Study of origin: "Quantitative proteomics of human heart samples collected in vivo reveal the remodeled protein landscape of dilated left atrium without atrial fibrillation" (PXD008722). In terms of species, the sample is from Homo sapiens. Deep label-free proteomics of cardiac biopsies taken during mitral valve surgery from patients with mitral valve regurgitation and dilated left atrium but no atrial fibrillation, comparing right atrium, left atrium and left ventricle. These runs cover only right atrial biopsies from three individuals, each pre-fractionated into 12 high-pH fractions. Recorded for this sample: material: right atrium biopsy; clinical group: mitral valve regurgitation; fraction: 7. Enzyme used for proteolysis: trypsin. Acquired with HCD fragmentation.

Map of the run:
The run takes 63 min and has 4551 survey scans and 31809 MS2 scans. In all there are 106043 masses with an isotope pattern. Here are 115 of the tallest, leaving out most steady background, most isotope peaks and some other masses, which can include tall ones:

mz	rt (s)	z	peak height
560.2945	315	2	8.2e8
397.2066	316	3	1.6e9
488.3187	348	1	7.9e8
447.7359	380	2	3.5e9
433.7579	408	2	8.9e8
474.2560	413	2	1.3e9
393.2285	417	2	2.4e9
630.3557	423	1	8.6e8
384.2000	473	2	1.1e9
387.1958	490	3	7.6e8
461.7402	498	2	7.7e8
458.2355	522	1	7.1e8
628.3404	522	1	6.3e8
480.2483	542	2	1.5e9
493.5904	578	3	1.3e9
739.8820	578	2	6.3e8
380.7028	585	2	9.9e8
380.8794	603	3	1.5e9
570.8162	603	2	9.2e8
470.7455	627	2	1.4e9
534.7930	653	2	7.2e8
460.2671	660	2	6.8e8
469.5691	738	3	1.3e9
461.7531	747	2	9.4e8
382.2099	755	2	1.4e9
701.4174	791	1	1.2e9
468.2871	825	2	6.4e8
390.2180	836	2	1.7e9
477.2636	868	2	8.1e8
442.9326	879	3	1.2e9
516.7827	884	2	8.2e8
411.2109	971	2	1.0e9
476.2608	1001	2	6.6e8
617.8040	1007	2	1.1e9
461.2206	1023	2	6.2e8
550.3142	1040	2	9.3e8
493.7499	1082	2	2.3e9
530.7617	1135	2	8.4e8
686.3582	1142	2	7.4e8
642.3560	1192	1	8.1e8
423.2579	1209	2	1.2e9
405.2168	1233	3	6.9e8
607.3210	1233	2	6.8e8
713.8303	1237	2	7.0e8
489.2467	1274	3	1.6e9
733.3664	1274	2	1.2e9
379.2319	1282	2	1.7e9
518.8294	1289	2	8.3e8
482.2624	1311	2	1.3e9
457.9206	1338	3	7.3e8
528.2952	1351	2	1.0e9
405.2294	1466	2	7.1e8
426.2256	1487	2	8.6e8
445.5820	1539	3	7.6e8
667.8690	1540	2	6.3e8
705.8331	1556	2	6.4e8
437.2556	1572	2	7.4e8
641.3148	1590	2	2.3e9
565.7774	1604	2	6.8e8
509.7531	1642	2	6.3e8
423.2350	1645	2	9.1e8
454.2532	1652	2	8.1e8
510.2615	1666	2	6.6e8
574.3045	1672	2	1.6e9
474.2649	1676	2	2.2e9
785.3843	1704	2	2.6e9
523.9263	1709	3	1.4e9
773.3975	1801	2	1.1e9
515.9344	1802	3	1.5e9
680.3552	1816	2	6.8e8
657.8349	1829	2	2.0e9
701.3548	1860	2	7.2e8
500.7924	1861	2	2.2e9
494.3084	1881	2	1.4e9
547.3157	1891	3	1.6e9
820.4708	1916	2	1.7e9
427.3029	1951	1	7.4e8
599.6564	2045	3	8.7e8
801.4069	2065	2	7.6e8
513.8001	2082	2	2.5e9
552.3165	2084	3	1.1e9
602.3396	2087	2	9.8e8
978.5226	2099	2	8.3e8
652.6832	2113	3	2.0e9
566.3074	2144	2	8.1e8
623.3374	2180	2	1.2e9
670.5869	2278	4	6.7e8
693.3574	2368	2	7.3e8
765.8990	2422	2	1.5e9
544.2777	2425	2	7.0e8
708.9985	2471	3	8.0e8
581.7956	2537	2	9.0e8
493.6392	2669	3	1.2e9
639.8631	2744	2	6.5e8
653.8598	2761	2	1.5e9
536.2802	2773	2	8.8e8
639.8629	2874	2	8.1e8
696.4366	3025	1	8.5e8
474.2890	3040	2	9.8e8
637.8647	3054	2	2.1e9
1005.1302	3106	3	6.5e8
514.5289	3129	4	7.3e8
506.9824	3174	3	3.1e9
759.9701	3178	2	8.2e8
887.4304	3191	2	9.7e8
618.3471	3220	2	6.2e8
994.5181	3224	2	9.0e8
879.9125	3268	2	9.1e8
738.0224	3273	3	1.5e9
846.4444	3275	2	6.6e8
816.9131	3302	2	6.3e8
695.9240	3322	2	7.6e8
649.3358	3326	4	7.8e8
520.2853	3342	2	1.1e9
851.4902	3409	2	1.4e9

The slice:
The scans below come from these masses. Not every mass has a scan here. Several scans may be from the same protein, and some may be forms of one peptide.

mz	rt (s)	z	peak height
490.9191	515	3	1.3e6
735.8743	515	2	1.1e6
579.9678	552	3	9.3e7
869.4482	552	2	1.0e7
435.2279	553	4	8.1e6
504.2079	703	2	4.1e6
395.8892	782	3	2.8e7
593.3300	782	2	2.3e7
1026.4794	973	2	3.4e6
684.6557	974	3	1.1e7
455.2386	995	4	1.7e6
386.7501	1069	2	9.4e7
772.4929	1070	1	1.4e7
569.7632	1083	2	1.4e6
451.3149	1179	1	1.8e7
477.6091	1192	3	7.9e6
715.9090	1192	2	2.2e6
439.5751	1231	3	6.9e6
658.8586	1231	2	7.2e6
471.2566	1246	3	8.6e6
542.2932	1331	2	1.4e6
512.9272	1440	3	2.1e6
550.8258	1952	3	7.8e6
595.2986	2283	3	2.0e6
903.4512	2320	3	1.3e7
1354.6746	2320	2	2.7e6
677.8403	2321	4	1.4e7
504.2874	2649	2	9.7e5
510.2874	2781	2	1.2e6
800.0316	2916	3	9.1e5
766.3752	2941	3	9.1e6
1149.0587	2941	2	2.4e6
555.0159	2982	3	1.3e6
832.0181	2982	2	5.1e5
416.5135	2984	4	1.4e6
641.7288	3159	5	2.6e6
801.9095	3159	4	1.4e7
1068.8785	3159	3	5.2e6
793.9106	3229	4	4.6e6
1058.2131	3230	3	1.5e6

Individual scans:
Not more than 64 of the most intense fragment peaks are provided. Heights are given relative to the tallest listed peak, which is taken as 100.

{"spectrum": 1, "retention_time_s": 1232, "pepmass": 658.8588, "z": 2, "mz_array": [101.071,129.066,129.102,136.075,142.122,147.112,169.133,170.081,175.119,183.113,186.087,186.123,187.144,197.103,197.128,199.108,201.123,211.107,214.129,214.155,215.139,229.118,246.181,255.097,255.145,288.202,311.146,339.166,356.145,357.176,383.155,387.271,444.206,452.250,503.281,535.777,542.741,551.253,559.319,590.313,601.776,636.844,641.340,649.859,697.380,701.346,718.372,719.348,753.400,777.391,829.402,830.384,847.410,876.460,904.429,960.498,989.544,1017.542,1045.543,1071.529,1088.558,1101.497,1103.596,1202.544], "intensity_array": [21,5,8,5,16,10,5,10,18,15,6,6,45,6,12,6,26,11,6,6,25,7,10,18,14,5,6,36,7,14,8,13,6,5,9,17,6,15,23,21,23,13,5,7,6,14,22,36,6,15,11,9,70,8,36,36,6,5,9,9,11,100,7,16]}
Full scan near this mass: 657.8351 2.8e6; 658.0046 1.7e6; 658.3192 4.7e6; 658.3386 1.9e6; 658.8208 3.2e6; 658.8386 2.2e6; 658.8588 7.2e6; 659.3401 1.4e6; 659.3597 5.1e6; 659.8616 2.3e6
Peak identities: {"y1+": 175.12, "y7+": 777.39, "y8+": 876.46, "y9+": 989.54, "y10+": 1103.60, "b2+": 214.13, "b10+": 1045.54, "y2-NH3+": 255.15, "b2-NH3+": 197.10, "b3-NH3+": 311.15, "parent-H2O++": 649.86}
ID: GRNLVTMTTAPR [90%]

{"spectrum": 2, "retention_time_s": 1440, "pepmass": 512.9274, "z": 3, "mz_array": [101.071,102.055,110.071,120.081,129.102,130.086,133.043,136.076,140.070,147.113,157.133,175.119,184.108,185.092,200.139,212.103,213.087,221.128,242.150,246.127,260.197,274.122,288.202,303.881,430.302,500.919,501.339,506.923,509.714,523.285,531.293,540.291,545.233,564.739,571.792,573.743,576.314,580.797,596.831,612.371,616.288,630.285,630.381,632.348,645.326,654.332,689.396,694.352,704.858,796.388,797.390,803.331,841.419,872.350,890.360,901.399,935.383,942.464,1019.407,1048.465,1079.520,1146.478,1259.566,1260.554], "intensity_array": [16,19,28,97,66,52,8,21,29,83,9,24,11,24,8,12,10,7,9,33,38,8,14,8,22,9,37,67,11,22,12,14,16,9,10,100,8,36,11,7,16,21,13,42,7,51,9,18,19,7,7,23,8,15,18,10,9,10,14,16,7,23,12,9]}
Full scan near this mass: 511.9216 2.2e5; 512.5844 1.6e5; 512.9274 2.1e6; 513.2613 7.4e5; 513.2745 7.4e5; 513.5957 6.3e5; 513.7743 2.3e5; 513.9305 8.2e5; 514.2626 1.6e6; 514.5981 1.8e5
Peak identities: {"y1+": 147.11, "y2+": 260.20, "y4+": 430.30, "y5+": 501.34, "y6+": 630.38, "y10++": 523.29, "y11++": 580.80, "y12++": 654.33, "y13++": 704.86, "y1-H2O+": 129.10, "y1-NH3+": 130.09, "y6-H2O+": 612.37, "y11-H2O++": 571.79, "y12-H2O++": 645.33, "b2-H2O+": 212.10, "b2-NH3+": 213.09, "b7-NH3+": 803.33, "b8-NH3+": 890.36, "b9-NH3+": 1019.41, "b9-H2O++": 509.71, "b10-H2O++": 545.23, "b11-H2O+": 1146.48, "b11-H2O++": 573.74, "b12-H2O+": 1259.57, "b12-NH3+": 1260.55, "b12-H2O++": 630.29, "a1+": 101.07, "parent-H2O+++": 506.92, "int. AGL": 242.15, "immonium E": 102.06, "immonium F": 120.08}
ID: QTFDRDGSEAGLIK [99%]

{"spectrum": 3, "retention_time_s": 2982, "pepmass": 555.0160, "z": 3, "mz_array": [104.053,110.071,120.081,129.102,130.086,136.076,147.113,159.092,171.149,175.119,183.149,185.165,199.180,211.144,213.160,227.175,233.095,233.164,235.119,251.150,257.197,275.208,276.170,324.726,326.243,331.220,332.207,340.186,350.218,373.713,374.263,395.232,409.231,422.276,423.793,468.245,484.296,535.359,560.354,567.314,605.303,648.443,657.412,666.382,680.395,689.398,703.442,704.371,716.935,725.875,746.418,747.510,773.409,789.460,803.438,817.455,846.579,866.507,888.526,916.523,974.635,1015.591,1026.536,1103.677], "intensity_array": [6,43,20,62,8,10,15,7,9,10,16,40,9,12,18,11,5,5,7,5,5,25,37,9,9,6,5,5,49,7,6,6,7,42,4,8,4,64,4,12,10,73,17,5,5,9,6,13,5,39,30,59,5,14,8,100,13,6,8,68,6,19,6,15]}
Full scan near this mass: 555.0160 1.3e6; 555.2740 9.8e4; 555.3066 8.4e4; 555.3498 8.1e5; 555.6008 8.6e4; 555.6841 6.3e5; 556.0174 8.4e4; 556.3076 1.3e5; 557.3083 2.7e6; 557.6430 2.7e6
Peak identities: {"y1+": 147.11, "y2+": 275.21, "y3+": 422.28, "y4+": 535.36, "y5+": 648.44, "y5++": 324.73, "y6+": 747.51, "y6++": 374.26, "y7+": 846.58, "y7++": 423.79, "y9+": 974.64, "y10+": 1103.68, "y12++": 657.41, "y13+++": 484.30, "b2+": 213.16, "b3+": 350.22, "b5+": 560.35, "b6+": 689.40, "b7+": 746.42, "b7++": 373.71, "b8+": 817.46, "b8++": 409.23, "b9+": 916.52, "b10+": 1015.59, "y1-H2O+": 129.10, "y1-NH3+": 130.09, "y2-H2O+": 257.20, "y13-H2O++": 716.94, "b3-H2O+": 332.21, "a2+": 185.17, "a8+": 789.46, "a9+": 888.53, "int. PL-CO": 183.15, "int. II-CO": 199.18, "int. PL": 211.14, "int. II": 227.18, "int. HP": 235.12, "int. LH": 251.15, "int. FK": 276.17, "int. VII": 326.24, "int. PLE": 340.19, "int. PLEGA": 468.25, "int. PLEGAV": 567.31, "immonium H": 110.07, "immonium F": 120.08}
ID: VLHPLEGAVVIIFKK [99%]

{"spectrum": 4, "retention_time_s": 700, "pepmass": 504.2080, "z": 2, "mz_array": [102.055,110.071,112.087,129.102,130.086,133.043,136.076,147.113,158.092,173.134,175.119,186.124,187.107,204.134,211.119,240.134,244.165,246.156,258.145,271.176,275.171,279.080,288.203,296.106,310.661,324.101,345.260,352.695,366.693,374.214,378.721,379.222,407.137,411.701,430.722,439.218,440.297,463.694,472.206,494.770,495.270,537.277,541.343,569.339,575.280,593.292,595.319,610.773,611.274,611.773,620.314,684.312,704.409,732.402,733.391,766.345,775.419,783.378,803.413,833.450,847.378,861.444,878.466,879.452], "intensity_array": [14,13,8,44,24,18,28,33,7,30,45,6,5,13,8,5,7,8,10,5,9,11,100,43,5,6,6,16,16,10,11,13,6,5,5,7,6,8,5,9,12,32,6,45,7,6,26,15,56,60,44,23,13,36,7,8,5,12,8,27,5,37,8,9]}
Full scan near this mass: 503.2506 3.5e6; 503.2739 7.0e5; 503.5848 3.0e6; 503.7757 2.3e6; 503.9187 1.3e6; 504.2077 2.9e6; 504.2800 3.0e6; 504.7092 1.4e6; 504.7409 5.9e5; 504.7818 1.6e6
Peak identities: {"y1+": 175.12, "y2+": 246.16, "y3+": 374.21, "y4+": 537.28, "y5+": 684.31, "y6+": 847.38, "b2+": 324.10, "y1-NH3+": 158.09, "y5-CH4SO+": 620.31, "y6-CH4SO+": 783.38, "b3-CH4SO+": 407.14, "a1+": 133.04, "a2+": 296.11, "parent-CH4SO++": 472.21, "immonium R-NH3": 112.09, "immonium Y": 136.08}
ID: C(+57.02)YM(+15.99)YQAR [99%]

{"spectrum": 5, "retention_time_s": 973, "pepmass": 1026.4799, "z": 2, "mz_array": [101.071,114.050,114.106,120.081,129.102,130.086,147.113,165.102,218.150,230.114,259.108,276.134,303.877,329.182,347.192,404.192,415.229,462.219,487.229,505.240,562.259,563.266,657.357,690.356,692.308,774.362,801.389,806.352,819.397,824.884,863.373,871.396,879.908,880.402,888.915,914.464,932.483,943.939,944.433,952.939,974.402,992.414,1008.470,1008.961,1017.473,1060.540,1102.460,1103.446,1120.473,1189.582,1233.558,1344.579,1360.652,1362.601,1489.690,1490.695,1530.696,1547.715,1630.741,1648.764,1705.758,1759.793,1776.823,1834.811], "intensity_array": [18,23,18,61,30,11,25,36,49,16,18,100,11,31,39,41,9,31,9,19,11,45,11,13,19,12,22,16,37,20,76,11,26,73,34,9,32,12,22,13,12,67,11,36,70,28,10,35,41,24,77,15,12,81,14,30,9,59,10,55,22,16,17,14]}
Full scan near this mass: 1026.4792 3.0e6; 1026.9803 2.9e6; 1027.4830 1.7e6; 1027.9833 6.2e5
Peak identities: {"y1+": 147.11, "y2+": 218.15, "y3+": 347.19, "y4+": 462.22, "y5+": 563.27, "y6+": 692.31, "y7+": 806.35, "y8+": 863.37, "y9+": 992.41, "y10+": 1120.47, "y11+": 1233.56, "y12+": 1362.60, "y13+": 1490.70, "y14+": 1547.72, "y14++": 774.36, "y15+": 1648.76, "y15++": 824.88, "y16+": 1776.82, "y16++": 888.92, "y17++": 952.94, "b2+": 276.13, "b3+": 404.19, "b4+": 505.24, "b5+": 562.26, "b6+": 690.36, "b7+": 819.40, "b8+": 932.48, "b9+": 1060.54, "b10+": 1189.58, "b12+": 1360.65, "b13+": 1489.69, "b15+": 1705.76, "b16+": 1834.81, "y1-H2O+": 129.10, "y1-NH3+": 130.09, "y3-H2O+": 329.18, "y9-H2O+": 974.40, "y10-H2O+": 1102.46, "y10-NH3+": 1103.45, "y12-H2O+": 1344.58, "y14-NH3+": 1530.70, "y15-H2O+": 1630.74, "y16-NH3+": 1759.79, "y16-H2O++": 879.91, "y16-NH3++": 880.40, "y17-H2O++": 943.94, "b2-NH3+": 259.11, "b4-H2O+": 487.23, "b7-H2O+": 801.39, "b8-H2O+": 914.46, "parent-H2O++": 1017.47, "int. QT": 230.11, "int. QTGK": 415.23, "immonium Q": 101.07, "immonium F": 120.08, "y17-H2O++ 13C": 944.43}
ID: FQQTGKELQEGNETDEAK [99%]

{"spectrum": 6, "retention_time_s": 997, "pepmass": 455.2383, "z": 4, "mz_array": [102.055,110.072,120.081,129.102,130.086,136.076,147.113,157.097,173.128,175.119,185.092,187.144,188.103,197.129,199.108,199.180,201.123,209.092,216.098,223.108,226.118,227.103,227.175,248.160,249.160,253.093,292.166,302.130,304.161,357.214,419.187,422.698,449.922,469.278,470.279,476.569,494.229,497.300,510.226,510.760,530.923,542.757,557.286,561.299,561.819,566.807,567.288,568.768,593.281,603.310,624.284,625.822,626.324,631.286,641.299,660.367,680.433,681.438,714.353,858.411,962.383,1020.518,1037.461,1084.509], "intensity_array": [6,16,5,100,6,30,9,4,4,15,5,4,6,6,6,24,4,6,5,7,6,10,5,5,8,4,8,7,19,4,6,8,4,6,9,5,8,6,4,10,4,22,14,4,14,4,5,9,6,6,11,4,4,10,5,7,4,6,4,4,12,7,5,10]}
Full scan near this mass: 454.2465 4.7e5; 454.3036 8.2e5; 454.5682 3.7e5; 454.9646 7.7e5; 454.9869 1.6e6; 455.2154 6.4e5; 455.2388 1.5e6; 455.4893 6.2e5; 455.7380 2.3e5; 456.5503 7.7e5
Peak identities: {"y1+": 147.11, "y4+": 494.23, "y5+": 631.29, "y7+": 858.41, "y9+": 1084.51, "y9++": 542.76, "y10++": 593.28, "y12++": 714.35, "y12+++": 476.57, "y13+++": 530.92, "b2+": 227.18, "y1-H2O+": 129.10, "y1-NH3+": 130.09, "y2-NH3+": 201.12, "y5-CH4SO+": 567.29, "y9-CH4SO++": 510.76, "y11-H2O++": 641.30, "a2+": 199.18, "immonium E": 102.06, "immonium H": 110.07, "immonium Y": 136.08}
ID: IIYKNTPENLHEM(+15.99)AK selected as M+1 [98%]

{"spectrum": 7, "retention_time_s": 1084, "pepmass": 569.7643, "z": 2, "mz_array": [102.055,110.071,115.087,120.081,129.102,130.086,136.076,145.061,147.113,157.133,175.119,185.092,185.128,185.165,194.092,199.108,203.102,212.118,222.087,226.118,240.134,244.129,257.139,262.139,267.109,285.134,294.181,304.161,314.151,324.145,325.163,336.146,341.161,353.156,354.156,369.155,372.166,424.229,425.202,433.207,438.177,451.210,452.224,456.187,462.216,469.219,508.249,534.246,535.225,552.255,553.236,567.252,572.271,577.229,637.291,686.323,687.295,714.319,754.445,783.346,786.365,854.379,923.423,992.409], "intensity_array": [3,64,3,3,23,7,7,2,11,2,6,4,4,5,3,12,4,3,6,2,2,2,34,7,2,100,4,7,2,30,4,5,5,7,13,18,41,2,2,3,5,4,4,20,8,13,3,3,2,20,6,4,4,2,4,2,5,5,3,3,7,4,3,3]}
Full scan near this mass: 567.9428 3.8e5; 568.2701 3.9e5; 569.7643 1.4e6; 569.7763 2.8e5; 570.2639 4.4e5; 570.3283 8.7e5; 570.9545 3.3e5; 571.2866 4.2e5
Peak identities: {"y1+": 147.11, "y2+": 262.14, "y3+": 425.20, "y4+": 572.27, "y5+": 687.30, "y6+": 786.37, "y7+": 923.42, "y7++": 462.22, "b2+": 145.06, "b4+": 353.16, "b5+": 452.22, "b6+": 567.25, "b7+": 714.32, "b9+": 992.41, "y1-H2O+": 129.10, "y1-NH3+": 130.09, "y2-H2O+": 244.13, "a4+": 325.16, "a5+": 424.23, "a7+": 686.32, "immonium H": 110.07, "immonium F": 120.08, "immonium Y": 136.08}
ID: SGAHVDFYDK [99%]

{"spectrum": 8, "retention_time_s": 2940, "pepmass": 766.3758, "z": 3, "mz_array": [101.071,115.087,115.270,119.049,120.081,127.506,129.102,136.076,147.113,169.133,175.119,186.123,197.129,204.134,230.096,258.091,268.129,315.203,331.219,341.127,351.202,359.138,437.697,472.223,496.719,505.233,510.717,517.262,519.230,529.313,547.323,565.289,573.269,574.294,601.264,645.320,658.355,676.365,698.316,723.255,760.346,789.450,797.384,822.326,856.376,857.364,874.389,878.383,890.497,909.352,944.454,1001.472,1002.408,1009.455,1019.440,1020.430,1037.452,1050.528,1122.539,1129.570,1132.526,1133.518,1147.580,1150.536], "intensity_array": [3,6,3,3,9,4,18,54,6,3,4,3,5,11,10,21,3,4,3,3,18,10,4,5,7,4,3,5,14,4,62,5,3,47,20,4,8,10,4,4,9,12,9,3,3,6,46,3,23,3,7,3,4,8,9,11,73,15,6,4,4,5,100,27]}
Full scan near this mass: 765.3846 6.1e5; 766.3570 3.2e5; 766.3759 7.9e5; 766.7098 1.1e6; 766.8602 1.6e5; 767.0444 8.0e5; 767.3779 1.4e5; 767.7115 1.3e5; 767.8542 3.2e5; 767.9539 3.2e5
Peak identities: {"y1+": 147.11, "y2+": 204.13, "y3+": 351.20, "y5+": 547.32, "y6+": 676.37, "y7+": 789.45, "y8+": 890.50, "y9+": 1050.53, "y10+": 1147.58, "y10++": 574.29, "b3+": 315.20, "b5+": 517.26, "b6+": 645.32, "b7+": 760.35, "b8+": 874.39, "b8++": 437.70, "b9+": 1037.45, "b9++": 519.23, "b10+": 1150.54, "y1-H2O+": 129.10, "y2-H2O+": 186.12, "y6-H2O+": 658.36, "y10-H2O+": 1129.57, "y10-H2O++": 565.29, "b8-H2O+": 856.38, "b8-NH3+": 857.36, "b9-H2O+": 1019.44, "b9-NH3+": 1020.43, "b9-NH3++": 510.72, "b10-H2O+": 1132.53, "b10-NH3+": 1133.52, "a9+": 1009.46, "a10+": 1122.54, "int. PV-CO": 169.13, "int. PV": 197.13, "int. PC(+57.02)-CO": 230.10, "int. PC(+57.02)": 258.09, "int. PC(+57.02)T-H2O": 341.13, "int. PC(+57.02)T": 359.14, "int. IPC(+57.02)T": 472.22, "int. PC(+57.02)TLE": 601.26, "int. PC(+57.02)TLEP": 698.32, "immonium Q": 101.07, "immonium F": 120.08, "immonium Y": 136.08}
ID: KSVSDQDNYIPC(+57.02)TLEPVFGK [99%]

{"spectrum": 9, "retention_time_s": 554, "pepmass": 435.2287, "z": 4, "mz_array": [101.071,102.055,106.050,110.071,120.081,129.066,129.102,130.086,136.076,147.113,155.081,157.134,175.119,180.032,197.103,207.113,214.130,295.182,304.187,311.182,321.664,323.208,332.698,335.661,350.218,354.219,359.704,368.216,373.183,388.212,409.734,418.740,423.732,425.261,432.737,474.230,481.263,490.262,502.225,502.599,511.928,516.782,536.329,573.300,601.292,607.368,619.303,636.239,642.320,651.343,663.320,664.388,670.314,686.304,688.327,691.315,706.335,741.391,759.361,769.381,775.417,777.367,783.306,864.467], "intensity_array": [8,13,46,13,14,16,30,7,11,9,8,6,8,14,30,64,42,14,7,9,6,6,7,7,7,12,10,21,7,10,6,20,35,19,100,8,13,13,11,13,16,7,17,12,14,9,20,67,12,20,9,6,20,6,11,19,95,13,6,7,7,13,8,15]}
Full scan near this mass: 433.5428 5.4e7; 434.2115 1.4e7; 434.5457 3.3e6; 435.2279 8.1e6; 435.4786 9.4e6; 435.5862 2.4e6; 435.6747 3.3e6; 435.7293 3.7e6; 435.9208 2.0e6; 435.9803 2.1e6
Peak identities: {"y1+": 106.05, "y4+": 490.26, "y5+": 619.30, "y6+": 706.34, "y7+": 777.37, "b2+": 214.13, "b3+": 311.18, "b5+": 536.33, "b6+": 607.37, "b6++": 304.19, "b7+": 664.39, "b7++": 332.70, "b8++": 368.22, "b9+": 864.47, "b9++": 432.74, "b10++": 481.26, "b11++": 516.78, "b15+++": 511.93, "y5-H2O+": 601.29, "y6-H2O+": 688.33, "y7-H2O+": 759.36, "b2-NH3+": 197.10, "b6-H2O++": 295.18, "b8-NH3++": 359.70, "b9-H2O++": 423.73, "int. AG-CO": 101.07, "int. AG": 129.07, "int. PPK": 323.21, "int. SER": 373.18, "int. SERE": 502.23, "int. PASERE": 670.31, "immonium E": 102.06}
ID: GRPPKAGAEPASEREVS [99%]

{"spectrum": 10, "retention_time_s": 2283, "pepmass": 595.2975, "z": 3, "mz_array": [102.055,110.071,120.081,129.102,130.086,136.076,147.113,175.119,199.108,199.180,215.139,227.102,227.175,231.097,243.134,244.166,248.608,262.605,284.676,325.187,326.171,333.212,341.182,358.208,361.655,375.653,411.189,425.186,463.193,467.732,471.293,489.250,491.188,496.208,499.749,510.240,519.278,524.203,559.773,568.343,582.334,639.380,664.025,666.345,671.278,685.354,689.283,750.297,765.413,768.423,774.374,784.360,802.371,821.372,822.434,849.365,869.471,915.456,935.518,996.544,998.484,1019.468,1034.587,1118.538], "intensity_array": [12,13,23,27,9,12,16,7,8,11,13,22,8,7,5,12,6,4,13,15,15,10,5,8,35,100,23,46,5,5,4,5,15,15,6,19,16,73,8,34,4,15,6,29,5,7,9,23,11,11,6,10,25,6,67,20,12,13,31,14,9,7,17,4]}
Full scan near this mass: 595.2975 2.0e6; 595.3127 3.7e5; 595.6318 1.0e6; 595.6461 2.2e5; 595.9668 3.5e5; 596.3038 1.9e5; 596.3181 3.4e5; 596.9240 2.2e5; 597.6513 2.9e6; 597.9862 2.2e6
Peak identities: {"y1+": 147.11, "y3+": 333.21, "y5+": 519.28, "y6+": 666.35, "y7+": 765.41, "y8+": 822.43, "y9+": 935.52, "y10+": 1034.59, "b4+": 524.20, "b4++": 262.61, "b6+": 750.30, "b6++": 375.65, "b7+": 849.37, "b7++": 425.19, "b9+": 1019.47, "b9++": 510.24, "b10+": 1118.54, "b10++": 559.77, "y1-H2O+": 129.10, "y1-NH3+": 130.09, "a4+": 496.21, "a7+": 821.37, "int. PE-CO": 199.11, "int. PE": 227.10, "int. PEV": 326.17, "immonium E": 102.06, "immonium H": 110.07, "immonium F": 120.08}
ID: C(+39.99)RSHPEVIGVFGESVK [70%]

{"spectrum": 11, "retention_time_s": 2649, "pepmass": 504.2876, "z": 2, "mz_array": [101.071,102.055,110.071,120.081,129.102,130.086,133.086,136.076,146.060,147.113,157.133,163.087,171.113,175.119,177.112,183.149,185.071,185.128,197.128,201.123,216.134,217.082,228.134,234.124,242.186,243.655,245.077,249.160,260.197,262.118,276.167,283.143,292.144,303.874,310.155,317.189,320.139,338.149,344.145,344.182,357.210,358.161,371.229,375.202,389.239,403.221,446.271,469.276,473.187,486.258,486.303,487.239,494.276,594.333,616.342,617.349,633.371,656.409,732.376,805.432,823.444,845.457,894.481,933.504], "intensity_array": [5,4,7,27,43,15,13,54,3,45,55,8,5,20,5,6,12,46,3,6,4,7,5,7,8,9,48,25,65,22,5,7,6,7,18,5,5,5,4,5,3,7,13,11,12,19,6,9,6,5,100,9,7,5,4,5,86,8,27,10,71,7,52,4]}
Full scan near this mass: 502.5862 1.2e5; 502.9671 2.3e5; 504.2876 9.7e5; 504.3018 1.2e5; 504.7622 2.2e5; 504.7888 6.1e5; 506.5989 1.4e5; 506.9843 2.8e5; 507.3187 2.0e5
Peak identities: {"y1+": 175.12, "y2+": 276.17, "y4+": 486.30, "y4++": 243.66, "y5+": 633.37, "y5++": 317.19, "y6+": 823.44, "y7+": 894.48, "b2+": 185.13, "b3+": 375.20, "y4-NH3+": 469.28, "y5-NH3+": 616.34, "y6-H2O+": 805.43, "y6-H2O++": 403.22, "a2+": 157.13, "int. AW(+3.99)-CO": 234.12, "int. AW(+3.99)": 262.12, "int. W(+3.99)F-CO": 310.16, "int. W(+3.99)F": 338.15, "immonium F": 120.08}
ID: LAW(+3.99)FPLTR [90%]

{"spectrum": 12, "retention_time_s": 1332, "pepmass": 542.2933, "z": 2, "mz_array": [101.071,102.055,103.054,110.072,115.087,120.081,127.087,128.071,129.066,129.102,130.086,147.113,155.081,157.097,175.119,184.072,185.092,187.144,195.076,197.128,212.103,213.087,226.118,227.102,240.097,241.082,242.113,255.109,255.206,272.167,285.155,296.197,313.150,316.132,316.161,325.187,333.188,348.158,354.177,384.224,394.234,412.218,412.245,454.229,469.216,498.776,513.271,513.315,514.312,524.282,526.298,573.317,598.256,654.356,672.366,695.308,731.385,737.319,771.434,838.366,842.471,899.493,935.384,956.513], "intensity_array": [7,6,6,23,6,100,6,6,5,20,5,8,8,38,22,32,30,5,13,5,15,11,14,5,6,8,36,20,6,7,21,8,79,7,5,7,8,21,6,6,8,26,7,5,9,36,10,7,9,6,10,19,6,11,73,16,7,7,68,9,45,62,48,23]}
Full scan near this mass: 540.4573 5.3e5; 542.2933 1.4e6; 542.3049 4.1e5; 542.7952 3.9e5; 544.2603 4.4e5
Peak identities: nothing assigned
ID: no confident match

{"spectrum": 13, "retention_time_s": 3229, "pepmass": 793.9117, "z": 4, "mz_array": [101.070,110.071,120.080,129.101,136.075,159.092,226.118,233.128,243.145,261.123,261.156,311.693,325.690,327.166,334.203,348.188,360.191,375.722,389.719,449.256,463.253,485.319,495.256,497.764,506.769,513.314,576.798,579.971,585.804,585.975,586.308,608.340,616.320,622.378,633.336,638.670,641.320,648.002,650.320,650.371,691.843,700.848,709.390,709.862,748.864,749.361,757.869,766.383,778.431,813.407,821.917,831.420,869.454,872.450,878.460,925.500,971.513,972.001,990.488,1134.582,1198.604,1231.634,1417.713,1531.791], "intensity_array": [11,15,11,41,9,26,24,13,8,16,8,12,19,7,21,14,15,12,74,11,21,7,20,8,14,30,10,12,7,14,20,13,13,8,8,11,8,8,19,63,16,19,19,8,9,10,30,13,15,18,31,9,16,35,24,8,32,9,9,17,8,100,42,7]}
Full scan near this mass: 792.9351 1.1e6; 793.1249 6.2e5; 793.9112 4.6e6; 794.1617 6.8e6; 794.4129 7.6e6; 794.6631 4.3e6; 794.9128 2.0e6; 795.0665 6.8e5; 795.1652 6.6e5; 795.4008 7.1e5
Peak identities: {"y2+": 261.16, "y3+": 348.19, "y4+": 495.26, "y5+": 608.34, "y6+": 709.39, "y7+": 872.45, "y8+": 971.51, "y9+": 1134.58, "y10+": 1231.63, "y10++": 616.32, "y11+": 1417.71, "b5+": 513.31, "b6+": 650.37, "b6++": 325.69, "b7+": 778.43, "b7++": 389.72, "b8+": 925.50, "b8++": 463.25, "b9++": 506.77, "b11++": 585.80, "b12++": 650.32, "b13++": 700.85, "b14++": 757.87, "b15++": 821.92, "b16++": 878.46, "b16+++": 585.98, "b17+++": 648.00, "y1-H2O+": 129.10, "y2-H2O+": 243.15, "b9-H2O++": 497.76, "b11-H2O++": 576.80, "b12-H2O++": 641.32, "b13-H2O++": 691.84, "b14-H2O++": 748.86, "b14-NH3++": 749.36, "b15-NH3++": 813.41, "b16-H2O++": 869.45, "a5+": 485.32, "a6+": 622.38, "int. PY-CO": 233.13, "int. PY": 261.12, "int. PYV": 360.19, "immonium Q": 101.07, "immonium H": 110.07, "immonium F": 120.08, "immonium Y": 136.08, "immonium W": 159.09, "b16+++ 13C": 586.31}
ID: SRGVLHQFSGTETNKIWPYVYTLFSNK [99%]

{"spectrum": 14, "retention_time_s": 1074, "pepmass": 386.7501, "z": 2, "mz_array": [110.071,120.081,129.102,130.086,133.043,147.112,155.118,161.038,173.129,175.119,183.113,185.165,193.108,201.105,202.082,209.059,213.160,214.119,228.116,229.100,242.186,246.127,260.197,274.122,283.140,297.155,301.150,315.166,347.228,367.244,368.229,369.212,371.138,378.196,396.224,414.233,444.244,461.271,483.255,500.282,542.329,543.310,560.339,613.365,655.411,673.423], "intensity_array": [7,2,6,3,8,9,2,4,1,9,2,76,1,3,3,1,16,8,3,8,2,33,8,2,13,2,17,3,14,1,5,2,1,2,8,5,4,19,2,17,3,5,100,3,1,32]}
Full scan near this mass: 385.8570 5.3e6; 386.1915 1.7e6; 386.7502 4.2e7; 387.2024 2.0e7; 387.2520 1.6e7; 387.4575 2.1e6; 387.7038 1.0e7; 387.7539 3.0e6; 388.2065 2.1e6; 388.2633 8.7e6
Peak identities: {"y1+": 147.11, "y2+": 260.20, "y3+": 347.23, "y4+": 461.27, "y5+": 560.34, "y6+": 673.42, "b2+": 213.16, "y1-H2O+": 129.10, "y1-NH3+": 130.09, "y2-H2O+": 242.19, "y4-NH3+": 444.24, "y5-H2O+": 542.33, "y5-NH3+": 543.31, "y6-H2O+": 655.41, "a2+": 185.17, "int. NS": 202.08, "int. VN": 214.12, "int. VNS-H2O": 283.14, "int. NSL-H2O": 297.16, "int. VNS": 301.15, "int. NSL": 315.17, "int. IVNS": 414.23}
ID: VIVNSLK [98%]

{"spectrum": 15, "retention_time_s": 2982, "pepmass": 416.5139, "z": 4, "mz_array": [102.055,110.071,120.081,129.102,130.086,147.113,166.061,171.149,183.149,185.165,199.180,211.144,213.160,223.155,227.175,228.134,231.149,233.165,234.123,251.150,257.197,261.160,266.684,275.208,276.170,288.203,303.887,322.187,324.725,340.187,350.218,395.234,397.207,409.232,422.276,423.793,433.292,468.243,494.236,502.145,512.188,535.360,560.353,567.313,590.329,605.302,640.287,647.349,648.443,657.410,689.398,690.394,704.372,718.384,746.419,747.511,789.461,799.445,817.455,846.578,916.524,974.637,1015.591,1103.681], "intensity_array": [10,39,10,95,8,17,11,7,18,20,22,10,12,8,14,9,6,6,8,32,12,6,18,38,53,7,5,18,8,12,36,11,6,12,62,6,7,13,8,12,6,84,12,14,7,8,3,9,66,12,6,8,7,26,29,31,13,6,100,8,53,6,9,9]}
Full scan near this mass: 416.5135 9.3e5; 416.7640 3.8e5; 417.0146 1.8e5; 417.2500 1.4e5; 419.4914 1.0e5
Same neutral mass as scan 3, at another charge and at about the same time. The peaks in common include scan 3's y5+, y5++, y6+, y7+, y7++, y9+, y10+ and y12++.
Peak identities: {"y1+": 147.11, "y2+": 275.21, "y3+": 422.28, "y4+": 535.36, "y5+": 648.44, "y5++": 324.73, "y6+": 747.51, "y7+": 846.58, "y7++": 423.79, "y9+": 974.64, "y10+": 1103.68, "y12++": 657.41, "b2+": 213.16, "b3+": 350.22, "b5+": 560.35, "b6+": 689.40, "b7+": 746.42, "b8+": 817.46, "b8++": 409.23, "b9+": 916.52, "b10+": 1015.59, "y1-H2O+": 129.10, "y1-NH3+": 130.09, "y2-H2O+": 257.20, "b8-H2O+": 799.45, "a2+": 185.17, "a8+": 789.46, "int. PL-CO": 183.15, "int. II-CO": 199.18, "int. PL": 211.14, "int. LH-CO": 223.16, "int. II": 227.18, "int. GAV": 228.13, "int. IF-CO": 233.17, "int. LH": 251.15, "int. IF": 261.16, "int. FK": 276.17, "int. PLE": 340.19, "int. PLEG": 397.21, "int. PLEGA": 468.24, "int. PLEGAV": 567.31, "immonium E": 102.06, "immonium H": 110.07, "immonium F": 120.08}
ID: VLHPLEGAVVIIFKK [99%]

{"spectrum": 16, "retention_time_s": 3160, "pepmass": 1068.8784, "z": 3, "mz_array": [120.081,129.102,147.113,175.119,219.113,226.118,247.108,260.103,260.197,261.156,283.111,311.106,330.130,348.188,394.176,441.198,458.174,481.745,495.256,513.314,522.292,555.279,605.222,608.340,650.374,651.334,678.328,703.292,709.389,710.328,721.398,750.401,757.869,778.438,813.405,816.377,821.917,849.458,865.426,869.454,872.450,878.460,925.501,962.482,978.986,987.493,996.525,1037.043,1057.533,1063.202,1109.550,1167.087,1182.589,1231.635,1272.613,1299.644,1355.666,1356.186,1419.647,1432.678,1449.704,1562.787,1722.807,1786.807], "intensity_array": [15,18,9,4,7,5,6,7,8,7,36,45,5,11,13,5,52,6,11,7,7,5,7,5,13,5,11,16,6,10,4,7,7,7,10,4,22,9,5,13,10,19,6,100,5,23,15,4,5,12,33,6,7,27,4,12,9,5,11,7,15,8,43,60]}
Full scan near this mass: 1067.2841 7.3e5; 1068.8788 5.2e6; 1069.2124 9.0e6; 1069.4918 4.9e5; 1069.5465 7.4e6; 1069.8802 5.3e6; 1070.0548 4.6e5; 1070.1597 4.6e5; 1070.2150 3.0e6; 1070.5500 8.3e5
Compared with scan 13, this peptide measures about 32.00 Da heavier. Shared peaks include that scan's b16++, y2+, y3+, y4+, y5+, y6+, y7+ and y10+. Shifted by that mass: that scan's y11+ to 1449.70.
Peak identities: {"y1+": 147.11, "y2+": 261.16, "y3+": 348.19, "y4+": 495.26, "y5+": 608.34, "y6+": 709.39, "y7+": 872.45, "y10+": 1231.64, "y11+": 1449.70, "y12+": 1562.79, "b5+": 513.31, "b6+": 650.37, "b7+": 778.44, "b8+": 925.50, "b12+": 1299.64, "b14++": 757.87, "b15++": 821.92, "b16++": 878.46, "b17++": 987.49, "b20++": 1167.09, "y1-H2O+": 129.10, "y11-NH3+": 1432.68, "b15-NH3++": 813.41, "b16-H2O++": 869.45, "b17-NH3++": 978.99, "parent-NH3+++": 1063.20, "immonium F": 120.08}
ID: SRGVLHQFSGTETNKIW(+31.99)PYVYTLFSNK [90%]

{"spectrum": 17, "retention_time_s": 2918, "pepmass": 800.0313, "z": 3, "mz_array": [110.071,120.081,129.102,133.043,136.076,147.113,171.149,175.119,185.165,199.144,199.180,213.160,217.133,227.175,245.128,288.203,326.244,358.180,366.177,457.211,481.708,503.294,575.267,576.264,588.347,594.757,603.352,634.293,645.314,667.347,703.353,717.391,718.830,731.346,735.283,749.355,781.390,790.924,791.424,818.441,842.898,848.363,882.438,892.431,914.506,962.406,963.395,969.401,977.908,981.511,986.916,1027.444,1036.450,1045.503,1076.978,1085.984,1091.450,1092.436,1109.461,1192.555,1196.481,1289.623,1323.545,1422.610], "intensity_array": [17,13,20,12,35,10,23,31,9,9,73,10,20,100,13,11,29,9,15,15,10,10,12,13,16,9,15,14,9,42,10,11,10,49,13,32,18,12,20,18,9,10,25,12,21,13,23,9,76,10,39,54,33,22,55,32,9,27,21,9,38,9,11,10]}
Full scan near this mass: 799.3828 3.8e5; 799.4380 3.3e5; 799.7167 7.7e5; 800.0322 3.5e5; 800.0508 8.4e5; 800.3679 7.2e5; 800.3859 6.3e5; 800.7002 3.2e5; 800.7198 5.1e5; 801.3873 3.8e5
Peak identities: {"y1+": 147.11, "y3+": 457.21, "y5+": 667.35, "y6+": 781.39, "y7+": 882.44, "y8+": 1045.50, "y10+": 1289.62, "y10++": 645.31, "b9+": 1109.46, "y1-H2O+": 129.10, "y5-CH4SO+": 603.35, "y6-CH4SO+": 717.39, "y7-CH4SO+": 818.44, "b6-NH3+": 735.28, "b7-NH3+": 848.36, "b8-H2O+": 962.41, "b8-NH3+": 963.40, "b8-H2O++": 481.71, "b9-H2O+": 1091.45, "b9-NH3+": 1092.44, "b10-H2O++": 594.76, "b17-NH3++": 1036.45, "int. PIM(+15.99)": 358.18, "immonium H": 110.07, "immonium F": 120.08, "immonium Y": 136.08}
ID: QWGHNELDEPFYTNPIM(+15.99)YK [90%]

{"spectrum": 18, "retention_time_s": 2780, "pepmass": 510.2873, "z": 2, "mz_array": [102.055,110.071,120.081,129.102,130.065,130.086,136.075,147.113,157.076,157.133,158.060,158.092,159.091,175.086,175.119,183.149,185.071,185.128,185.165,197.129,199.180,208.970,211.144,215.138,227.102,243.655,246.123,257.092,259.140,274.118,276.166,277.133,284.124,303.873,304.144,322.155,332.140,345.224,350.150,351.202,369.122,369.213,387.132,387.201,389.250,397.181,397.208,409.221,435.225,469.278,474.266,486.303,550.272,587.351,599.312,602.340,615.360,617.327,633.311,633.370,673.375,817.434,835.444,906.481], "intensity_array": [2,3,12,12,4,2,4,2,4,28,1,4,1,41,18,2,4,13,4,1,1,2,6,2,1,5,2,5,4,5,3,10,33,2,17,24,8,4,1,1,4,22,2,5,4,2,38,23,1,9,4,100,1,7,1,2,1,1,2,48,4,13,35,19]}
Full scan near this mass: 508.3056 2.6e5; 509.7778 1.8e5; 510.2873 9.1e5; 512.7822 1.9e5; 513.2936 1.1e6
Compared with scan 11, this peptide measures about 12.00 Da heavier. Shared peaks include that scan's b2+, y1+, y2+, y4+, y4++ and y5+. Shifted by that mass: scan 11's b3+ to 387.20, y6+ to 835.44, y7+ to 906.48.
Peak identities: {"y1+": 175.12, "y2+": 276.17, "y3+": 389.25, "y4+": 486.30, "y4++": 243.66, "y5+": 633.37, "y6+": 835.44, "y7+": 906.48, "b2+": 185.13, "b3+": 387.20, "y1-NH3+": 158.09, "y2-NH3+": 259.14, "y4-NH3+": 469.28, "y5-H2O+": 615.36, "y6-H2O+": 817.43, "y6-H2O++": 409.22, "a2+": 157.13, "int. PL-CO": 183.15, "int. LT-H2O": 197.13, "int. PL": 211.14, "int. LT": 215.14, "int. AW(+15.99)-CO": 246.12, "int. AW(+15.99)": 274.12, "int. W(+15.99)F-CO": 322.16, "int. W(+15.99)F": 350.15, "immonium F": 120.08, "immonium W": 159.09}
ID: LAW(+15.99)FPLTR [90%]

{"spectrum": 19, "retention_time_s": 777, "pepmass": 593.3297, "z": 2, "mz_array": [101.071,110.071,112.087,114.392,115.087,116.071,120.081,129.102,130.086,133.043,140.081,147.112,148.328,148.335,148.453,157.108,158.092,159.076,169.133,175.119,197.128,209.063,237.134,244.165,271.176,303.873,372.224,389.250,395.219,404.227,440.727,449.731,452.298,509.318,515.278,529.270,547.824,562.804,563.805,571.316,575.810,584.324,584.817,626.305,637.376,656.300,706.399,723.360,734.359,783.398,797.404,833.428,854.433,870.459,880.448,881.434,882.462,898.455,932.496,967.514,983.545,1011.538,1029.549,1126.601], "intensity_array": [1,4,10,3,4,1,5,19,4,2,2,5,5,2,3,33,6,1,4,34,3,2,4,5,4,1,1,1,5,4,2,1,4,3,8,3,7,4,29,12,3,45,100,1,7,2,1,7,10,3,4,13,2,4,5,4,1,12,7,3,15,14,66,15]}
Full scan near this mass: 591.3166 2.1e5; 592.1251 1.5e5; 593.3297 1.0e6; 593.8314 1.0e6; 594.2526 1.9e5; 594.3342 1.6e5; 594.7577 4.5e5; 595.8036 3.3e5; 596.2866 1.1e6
Peak identities: {"y1+": 175.12, "y3+": 389.25, "y6+": 734.36, "y7+": 833.43, "y8+": 932.50, "y9+": 1029.55, "y9++": 515.28, "b4+": 452.30, "b5+": 509.32, "b6+": 637.38, "b7+": 797.40, "b8+": 898.46, "b8++": 449.73, "b9+": 1011.54, "y1-H2O+": 157.11, "y1-NH3+": 158.09, "y2-NH3+": 271.18, "y3-NH3+": 372.22, "b2-NH3+": 237.13, "b8-H2O+": 880.45, "b8-NH3+": 881.43, "b8-H2O++": 440.73, "a8+": 870.46, "a9+": 983.55, "parent-H2O++": 584.32, "parent-NH3++": 584.82, "int. PV-CO": 169.13, "int. PV": 197.13, "immonium Q": 101.07, "immonium R-NH3": 112.09, "immonium C(cam)": 133.04}
ID: RPVVGQC(+57.02)TIR [99%]

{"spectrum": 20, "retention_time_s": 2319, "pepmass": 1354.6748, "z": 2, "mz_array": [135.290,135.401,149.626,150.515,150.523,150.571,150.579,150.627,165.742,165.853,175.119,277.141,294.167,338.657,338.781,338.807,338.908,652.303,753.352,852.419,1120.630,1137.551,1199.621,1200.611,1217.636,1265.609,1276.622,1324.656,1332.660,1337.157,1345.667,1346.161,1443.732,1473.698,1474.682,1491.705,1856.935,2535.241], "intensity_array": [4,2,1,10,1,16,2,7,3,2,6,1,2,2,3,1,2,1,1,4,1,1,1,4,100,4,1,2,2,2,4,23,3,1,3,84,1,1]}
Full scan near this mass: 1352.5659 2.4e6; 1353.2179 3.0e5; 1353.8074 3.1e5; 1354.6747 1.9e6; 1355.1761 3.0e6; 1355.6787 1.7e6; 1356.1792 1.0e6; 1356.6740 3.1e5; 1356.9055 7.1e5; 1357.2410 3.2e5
Peak identities: {"y1+": 175.12, "y5+": 652.30, "y6+": 753.35, "y7+": 852.42, "y10+": 1137.55, "y11+": 1265.61, "y13+": 1491.71, "b2+": 294.17, "b11+": 1217.64, "b13+": 1443.73, "b17+": 1856.94, "y13-H2O+": 1473.70, "y13-NH3+": 1474.68, "b2-NH3+": 277.14, "b11-H2O+": 1199.62, "b11-NH3+": 1200.61, "parent-H2O++": 1345.67, "parent-NH3++": 1346.16}
ID: HRQGPVNLLSDPEQGVEVTGQYER [90%]

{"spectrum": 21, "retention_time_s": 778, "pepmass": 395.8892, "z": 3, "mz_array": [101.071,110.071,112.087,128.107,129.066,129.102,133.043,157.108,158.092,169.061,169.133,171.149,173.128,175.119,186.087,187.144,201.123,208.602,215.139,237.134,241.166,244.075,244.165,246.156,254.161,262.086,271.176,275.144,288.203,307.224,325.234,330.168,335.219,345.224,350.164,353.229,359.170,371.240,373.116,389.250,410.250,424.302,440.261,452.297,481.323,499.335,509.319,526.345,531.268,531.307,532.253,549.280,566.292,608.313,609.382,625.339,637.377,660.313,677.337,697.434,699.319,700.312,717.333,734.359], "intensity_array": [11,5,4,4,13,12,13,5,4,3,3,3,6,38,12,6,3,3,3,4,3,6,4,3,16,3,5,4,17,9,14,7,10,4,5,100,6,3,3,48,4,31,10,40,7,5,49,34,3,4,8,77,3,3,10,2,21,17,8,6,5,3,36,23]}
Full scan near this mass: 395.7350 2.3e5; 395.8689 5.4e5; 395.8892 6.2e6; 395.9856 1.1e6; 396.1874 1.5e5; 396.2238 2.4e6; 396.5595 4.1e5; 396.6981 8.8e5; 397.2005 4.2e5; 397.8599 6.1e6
The same neutral mass as scan 19, in a different charge state and at about the same time. Recurring here: scan 19's b4+, b5+, b6+, y1+, y3+ and y6+.
Peak identities: {"y1+": 175.12, "y2+": 288.20, "y3+": 389.25, "y4+": 549.28, "y4++": 275.14, "y5+": 677.34, "y6+": 734.36, "b2+": 254.16, "b3+": 353.23, "b4+": 452.30, "b5+": 509.32, "b6+": 637.38, "y1-H2O+": 157.11, "y1-NH3+": 158.09, "y2-NH3+": 271.18, "y3-H2O+": 371.24, "y4-H2O+": 531.27, "y4-NH3+": 532.25, "y5-NH3+": 660.31, "y5-H2O++": 330.17, "y6-NH3+": 717.33, "y6-NH3++": 359.17, "b2-NH3+": 237.13, "b3-H2O+": 335.22, "b5-H2O++": 246.16, "a3+": 325.23, "a4+": 424.30, "a5+": 481.32, "a6+": 609.38, "int. GQ": 186.09, "int. TI-CO": 187.14, "int. TI": 215.14, "int. C(+57.02)T-H2O": 244.08, "int. C(+57.02)T": 262.09, "immonium Q": 101.07, "immonium R-NH3": 112.09, "immonium C(cam)": 133.04}
ID: RPVVGQC(+57.02)TIR [99%]

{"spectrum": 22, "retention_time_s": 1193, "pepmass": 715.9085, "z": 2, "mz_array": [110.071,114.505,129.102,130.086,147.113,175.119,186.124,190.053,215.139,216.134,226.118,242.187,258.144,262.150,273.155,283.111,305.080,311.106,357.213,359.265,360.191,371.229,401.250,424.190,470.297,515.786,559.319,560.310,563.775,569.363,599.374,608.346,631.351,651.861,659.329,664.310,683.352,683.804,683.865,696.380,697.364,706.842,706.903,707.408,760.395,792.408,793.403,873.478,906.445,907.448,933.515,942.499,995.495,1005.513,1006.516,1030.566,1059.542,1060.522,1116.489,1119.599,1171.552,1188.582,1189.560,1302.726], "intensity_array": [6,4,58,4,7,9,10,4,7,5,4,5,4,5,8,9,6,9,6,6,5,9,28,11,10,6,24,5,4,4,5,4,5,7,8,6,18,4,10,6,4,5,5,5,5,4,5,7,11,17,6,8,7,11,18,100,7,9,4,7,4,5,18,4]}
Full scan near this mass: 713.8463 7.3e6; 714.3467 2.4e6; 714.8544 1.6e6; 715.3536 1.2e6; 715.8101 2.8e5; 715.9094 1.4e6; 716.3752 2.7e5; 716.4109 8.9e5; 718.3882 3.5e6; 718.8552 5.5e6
Peak identities: {"y1+": 175.12, "y2+": 262.15, "y9+": 933.52, "y10+": 1030.57, "y10++": 515.79, "y12++": 608.35, "y13+": 1302.73, "y13++": 651.86, "b2+": 216.13, "b3+": 273.16, "b4+": 401.25, "parent-H2O++": 706.90, "int. LSG": 258.14, "int. LLSG": 371.23, "parent-H2O++ 13C": 707.41}
ID: KSGKPGPFLLSGSR [99%]

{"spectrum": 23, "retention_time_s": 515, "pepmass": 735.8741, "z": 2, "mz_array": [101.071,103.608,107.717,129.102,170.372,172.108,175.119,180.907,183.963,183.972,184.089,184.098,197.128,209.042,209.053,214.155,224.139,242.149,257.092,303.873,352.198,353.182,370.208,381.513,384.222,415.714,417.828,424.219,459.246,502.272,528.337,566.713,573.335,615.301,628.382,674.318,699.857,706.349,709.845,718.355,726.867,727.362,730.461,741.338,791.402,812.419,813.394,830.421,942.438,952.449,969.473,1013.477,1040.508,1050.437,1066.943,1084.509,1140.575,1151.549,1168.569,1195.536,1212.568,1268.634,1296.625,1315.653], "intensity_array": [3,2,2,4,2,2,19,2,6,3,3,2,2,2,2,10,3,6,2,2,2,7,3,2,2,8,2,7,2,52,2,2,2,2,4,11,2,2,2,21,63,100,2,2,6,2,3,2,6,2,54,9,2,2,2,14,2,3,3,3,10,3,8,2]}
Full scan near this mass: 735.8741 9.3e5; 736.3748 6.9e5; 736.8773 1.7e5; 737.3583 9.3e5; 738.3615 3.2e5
Peak identities: {"y1+": 175.12, "y4+": 502.27, "y6+": 674.32, "y7+": 830.42, "y7++": 415.71, "y11++": 615.30, "b2+": 242.15, "b3+": 370.21, "b9+": 969.47, "b10+": 1040.51, "b11+": 1168.57, "b12+": 1296.63, "y7-NH3+": 813.39, "y8-NH3+": 942.44, "y9-NH3+": 1013.48, "y10-NH3+": 1084.51, "y11-NH3+": 1212.57, "b2-H2O+": 224.14, "b3-H2O+": 352.20, "b3-NH3+": 353.18, "b4-NH3+": 424.22, "b9-NH3+": 952.45, "b11-NH3+": 1151.55, "a1+": 101.07, "a2+": 214.16, "a11+": 1140.58, "a12+": 1268.63, "parent-H2O++": 726.87, "parent-NH3++": 727.36, "int. LQAA": 384.22}
ID: QLQAAERGDAQQR [99%]

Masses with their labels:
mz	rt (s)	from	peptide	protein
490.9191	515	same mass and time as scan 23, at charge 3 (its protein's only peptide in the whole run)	QLQAAERGDAQQR	LAMA4 (rests on one peptide)
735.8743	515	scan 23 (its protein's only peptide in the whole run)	QLQAAERGDAQQR	LAMA4 (rests on one peptide)
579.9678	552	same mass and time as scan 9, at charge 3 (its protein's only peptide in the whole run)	GRPPKAGAEPASEREVS	KNG1 (or a close relative) (rests on one peptide)
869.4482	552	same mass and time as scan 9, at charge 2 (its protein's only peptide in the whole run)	GRPPKAGAEPASEREVS	KNG1 (or a close relative) (rests on one peptide)
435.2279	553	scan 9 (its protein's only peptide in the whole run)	GRPPKAGAEPASEREVS	KNG1 (or a close relative) (rests on one peptide)
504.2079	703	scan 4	C(+57.02)YM(+15.99)YQAR	DYSF
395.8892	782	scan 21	RPVVGQC(+57.02)TIR	DYSF
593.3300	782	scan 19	RPVVGQC(+57.02)TIR	DYSF
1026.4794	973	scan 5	FQQTGKELQEGNETDEAK	SCN7A
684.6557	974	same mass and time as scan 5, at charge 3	FQQTGKELQEGNETDEAK	SCN7A
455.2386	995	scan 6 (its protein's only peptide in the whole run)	IIYKNTPENLHEM(+15.99)AK selected as M+1	LACTB2 (rests on one peptide)
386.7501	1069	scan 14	VIVNSLK	ASAH1
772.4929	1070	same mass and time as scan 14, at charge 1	VIVNSLK	ASAH1
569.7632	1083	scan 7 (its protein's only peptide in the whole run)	SGAHVDFYDK	SPR (rests on one peptide)
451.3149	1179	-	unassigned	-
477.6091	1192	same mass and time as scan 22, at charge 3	KSGKPGPFLLSGSR	PAFAH1B1
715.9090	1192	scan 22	KSGKPGPFLLSGSR	PAFAH1B1
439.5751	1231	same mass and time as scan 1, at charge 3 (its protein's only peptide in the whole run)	GRNLVTMTTAPR	AOC3 (rests on one peptide)
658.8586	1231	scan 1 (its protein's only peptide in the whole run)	GRNLVTMTTAPR	AOC3 (rests on one peptide)
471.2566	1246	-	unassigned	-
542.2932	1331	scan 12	unassigned	-
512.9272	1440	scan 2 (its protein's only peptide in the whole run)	QTFDRDGSEAGLIK	USP28 (rests on one peptide)
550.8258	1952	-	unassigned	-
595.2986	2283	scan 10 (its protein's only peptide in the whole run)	C(+39.99)RSHPEVIGVFGESVK (uncertain)	TIMM21, if the peptide is right (rests on one peptide)
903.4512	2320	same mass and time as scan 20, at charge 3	HRQGPVNLLSDPEQGVEVTGQYER	ITIH4
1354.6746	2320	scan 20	HRQGPVNLLSDPEQGVEVTGQYER	ITIH4
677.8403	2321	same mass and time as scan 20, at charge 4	HRQGPVNLLSDPEQGVEVTGQYER	ITIH4
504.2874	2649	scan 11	LAW(+3.99)FPLTR	DYSF
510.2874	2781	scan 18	LAW(+15.99)FPLTR	DYSF
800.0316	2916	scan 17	QWGHNELDEPFYTNPIM(+15.99)YK	DHTKD1
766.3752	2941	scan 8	KSVSDQDNYIPC(+57.02)TLEPVFGK	DYSF
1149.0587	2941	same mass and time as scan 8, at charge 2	KSVSDQDNYIPC(+57.02)TLEPVFGK	DYSF
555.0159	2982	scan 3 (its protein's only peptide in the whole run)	VLHPLEGAVVIIFKK	ALCAM (rests on one peptide)
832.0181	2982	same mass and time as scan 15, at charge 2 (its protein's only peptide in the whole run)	VLHPLEGAVVIIFKK	ALCAM (rests on one peptide)
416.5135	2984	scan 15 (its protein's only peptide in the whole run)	VLHPLEGAVVIIFKK	ALCAM (rests on one peptide)
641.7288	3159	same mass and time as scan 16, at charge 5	SRGVLHQFSGTETNKIW(+31.99)PYVYTLFSNK	AK4
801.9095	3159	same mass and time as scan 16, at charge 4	SRGVLHQFSGTETNKIW(+31.99)PYVYTLFSNK	AK4
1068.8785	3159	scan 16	SRGVLHQFSGTETNKIW(+31.99)PYVYTLFSNK	AK4
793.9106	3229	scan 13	SRGVLHQFSGTETNKIWPYVYTLFSNK	AK4
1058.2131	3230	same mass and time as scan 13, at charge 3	SRGVLHQFSGTETNKIWPYVYTLFSNK	AK4

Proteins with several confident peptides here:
- Scans 4, 8, 11, 18, 19 and 21: 4 peptides of Dysferlin (DYSF, O75923). These scans cover residues 1156-1162, 1255-1262, 1414-1423 and 1610-1629 of its 2080 residues.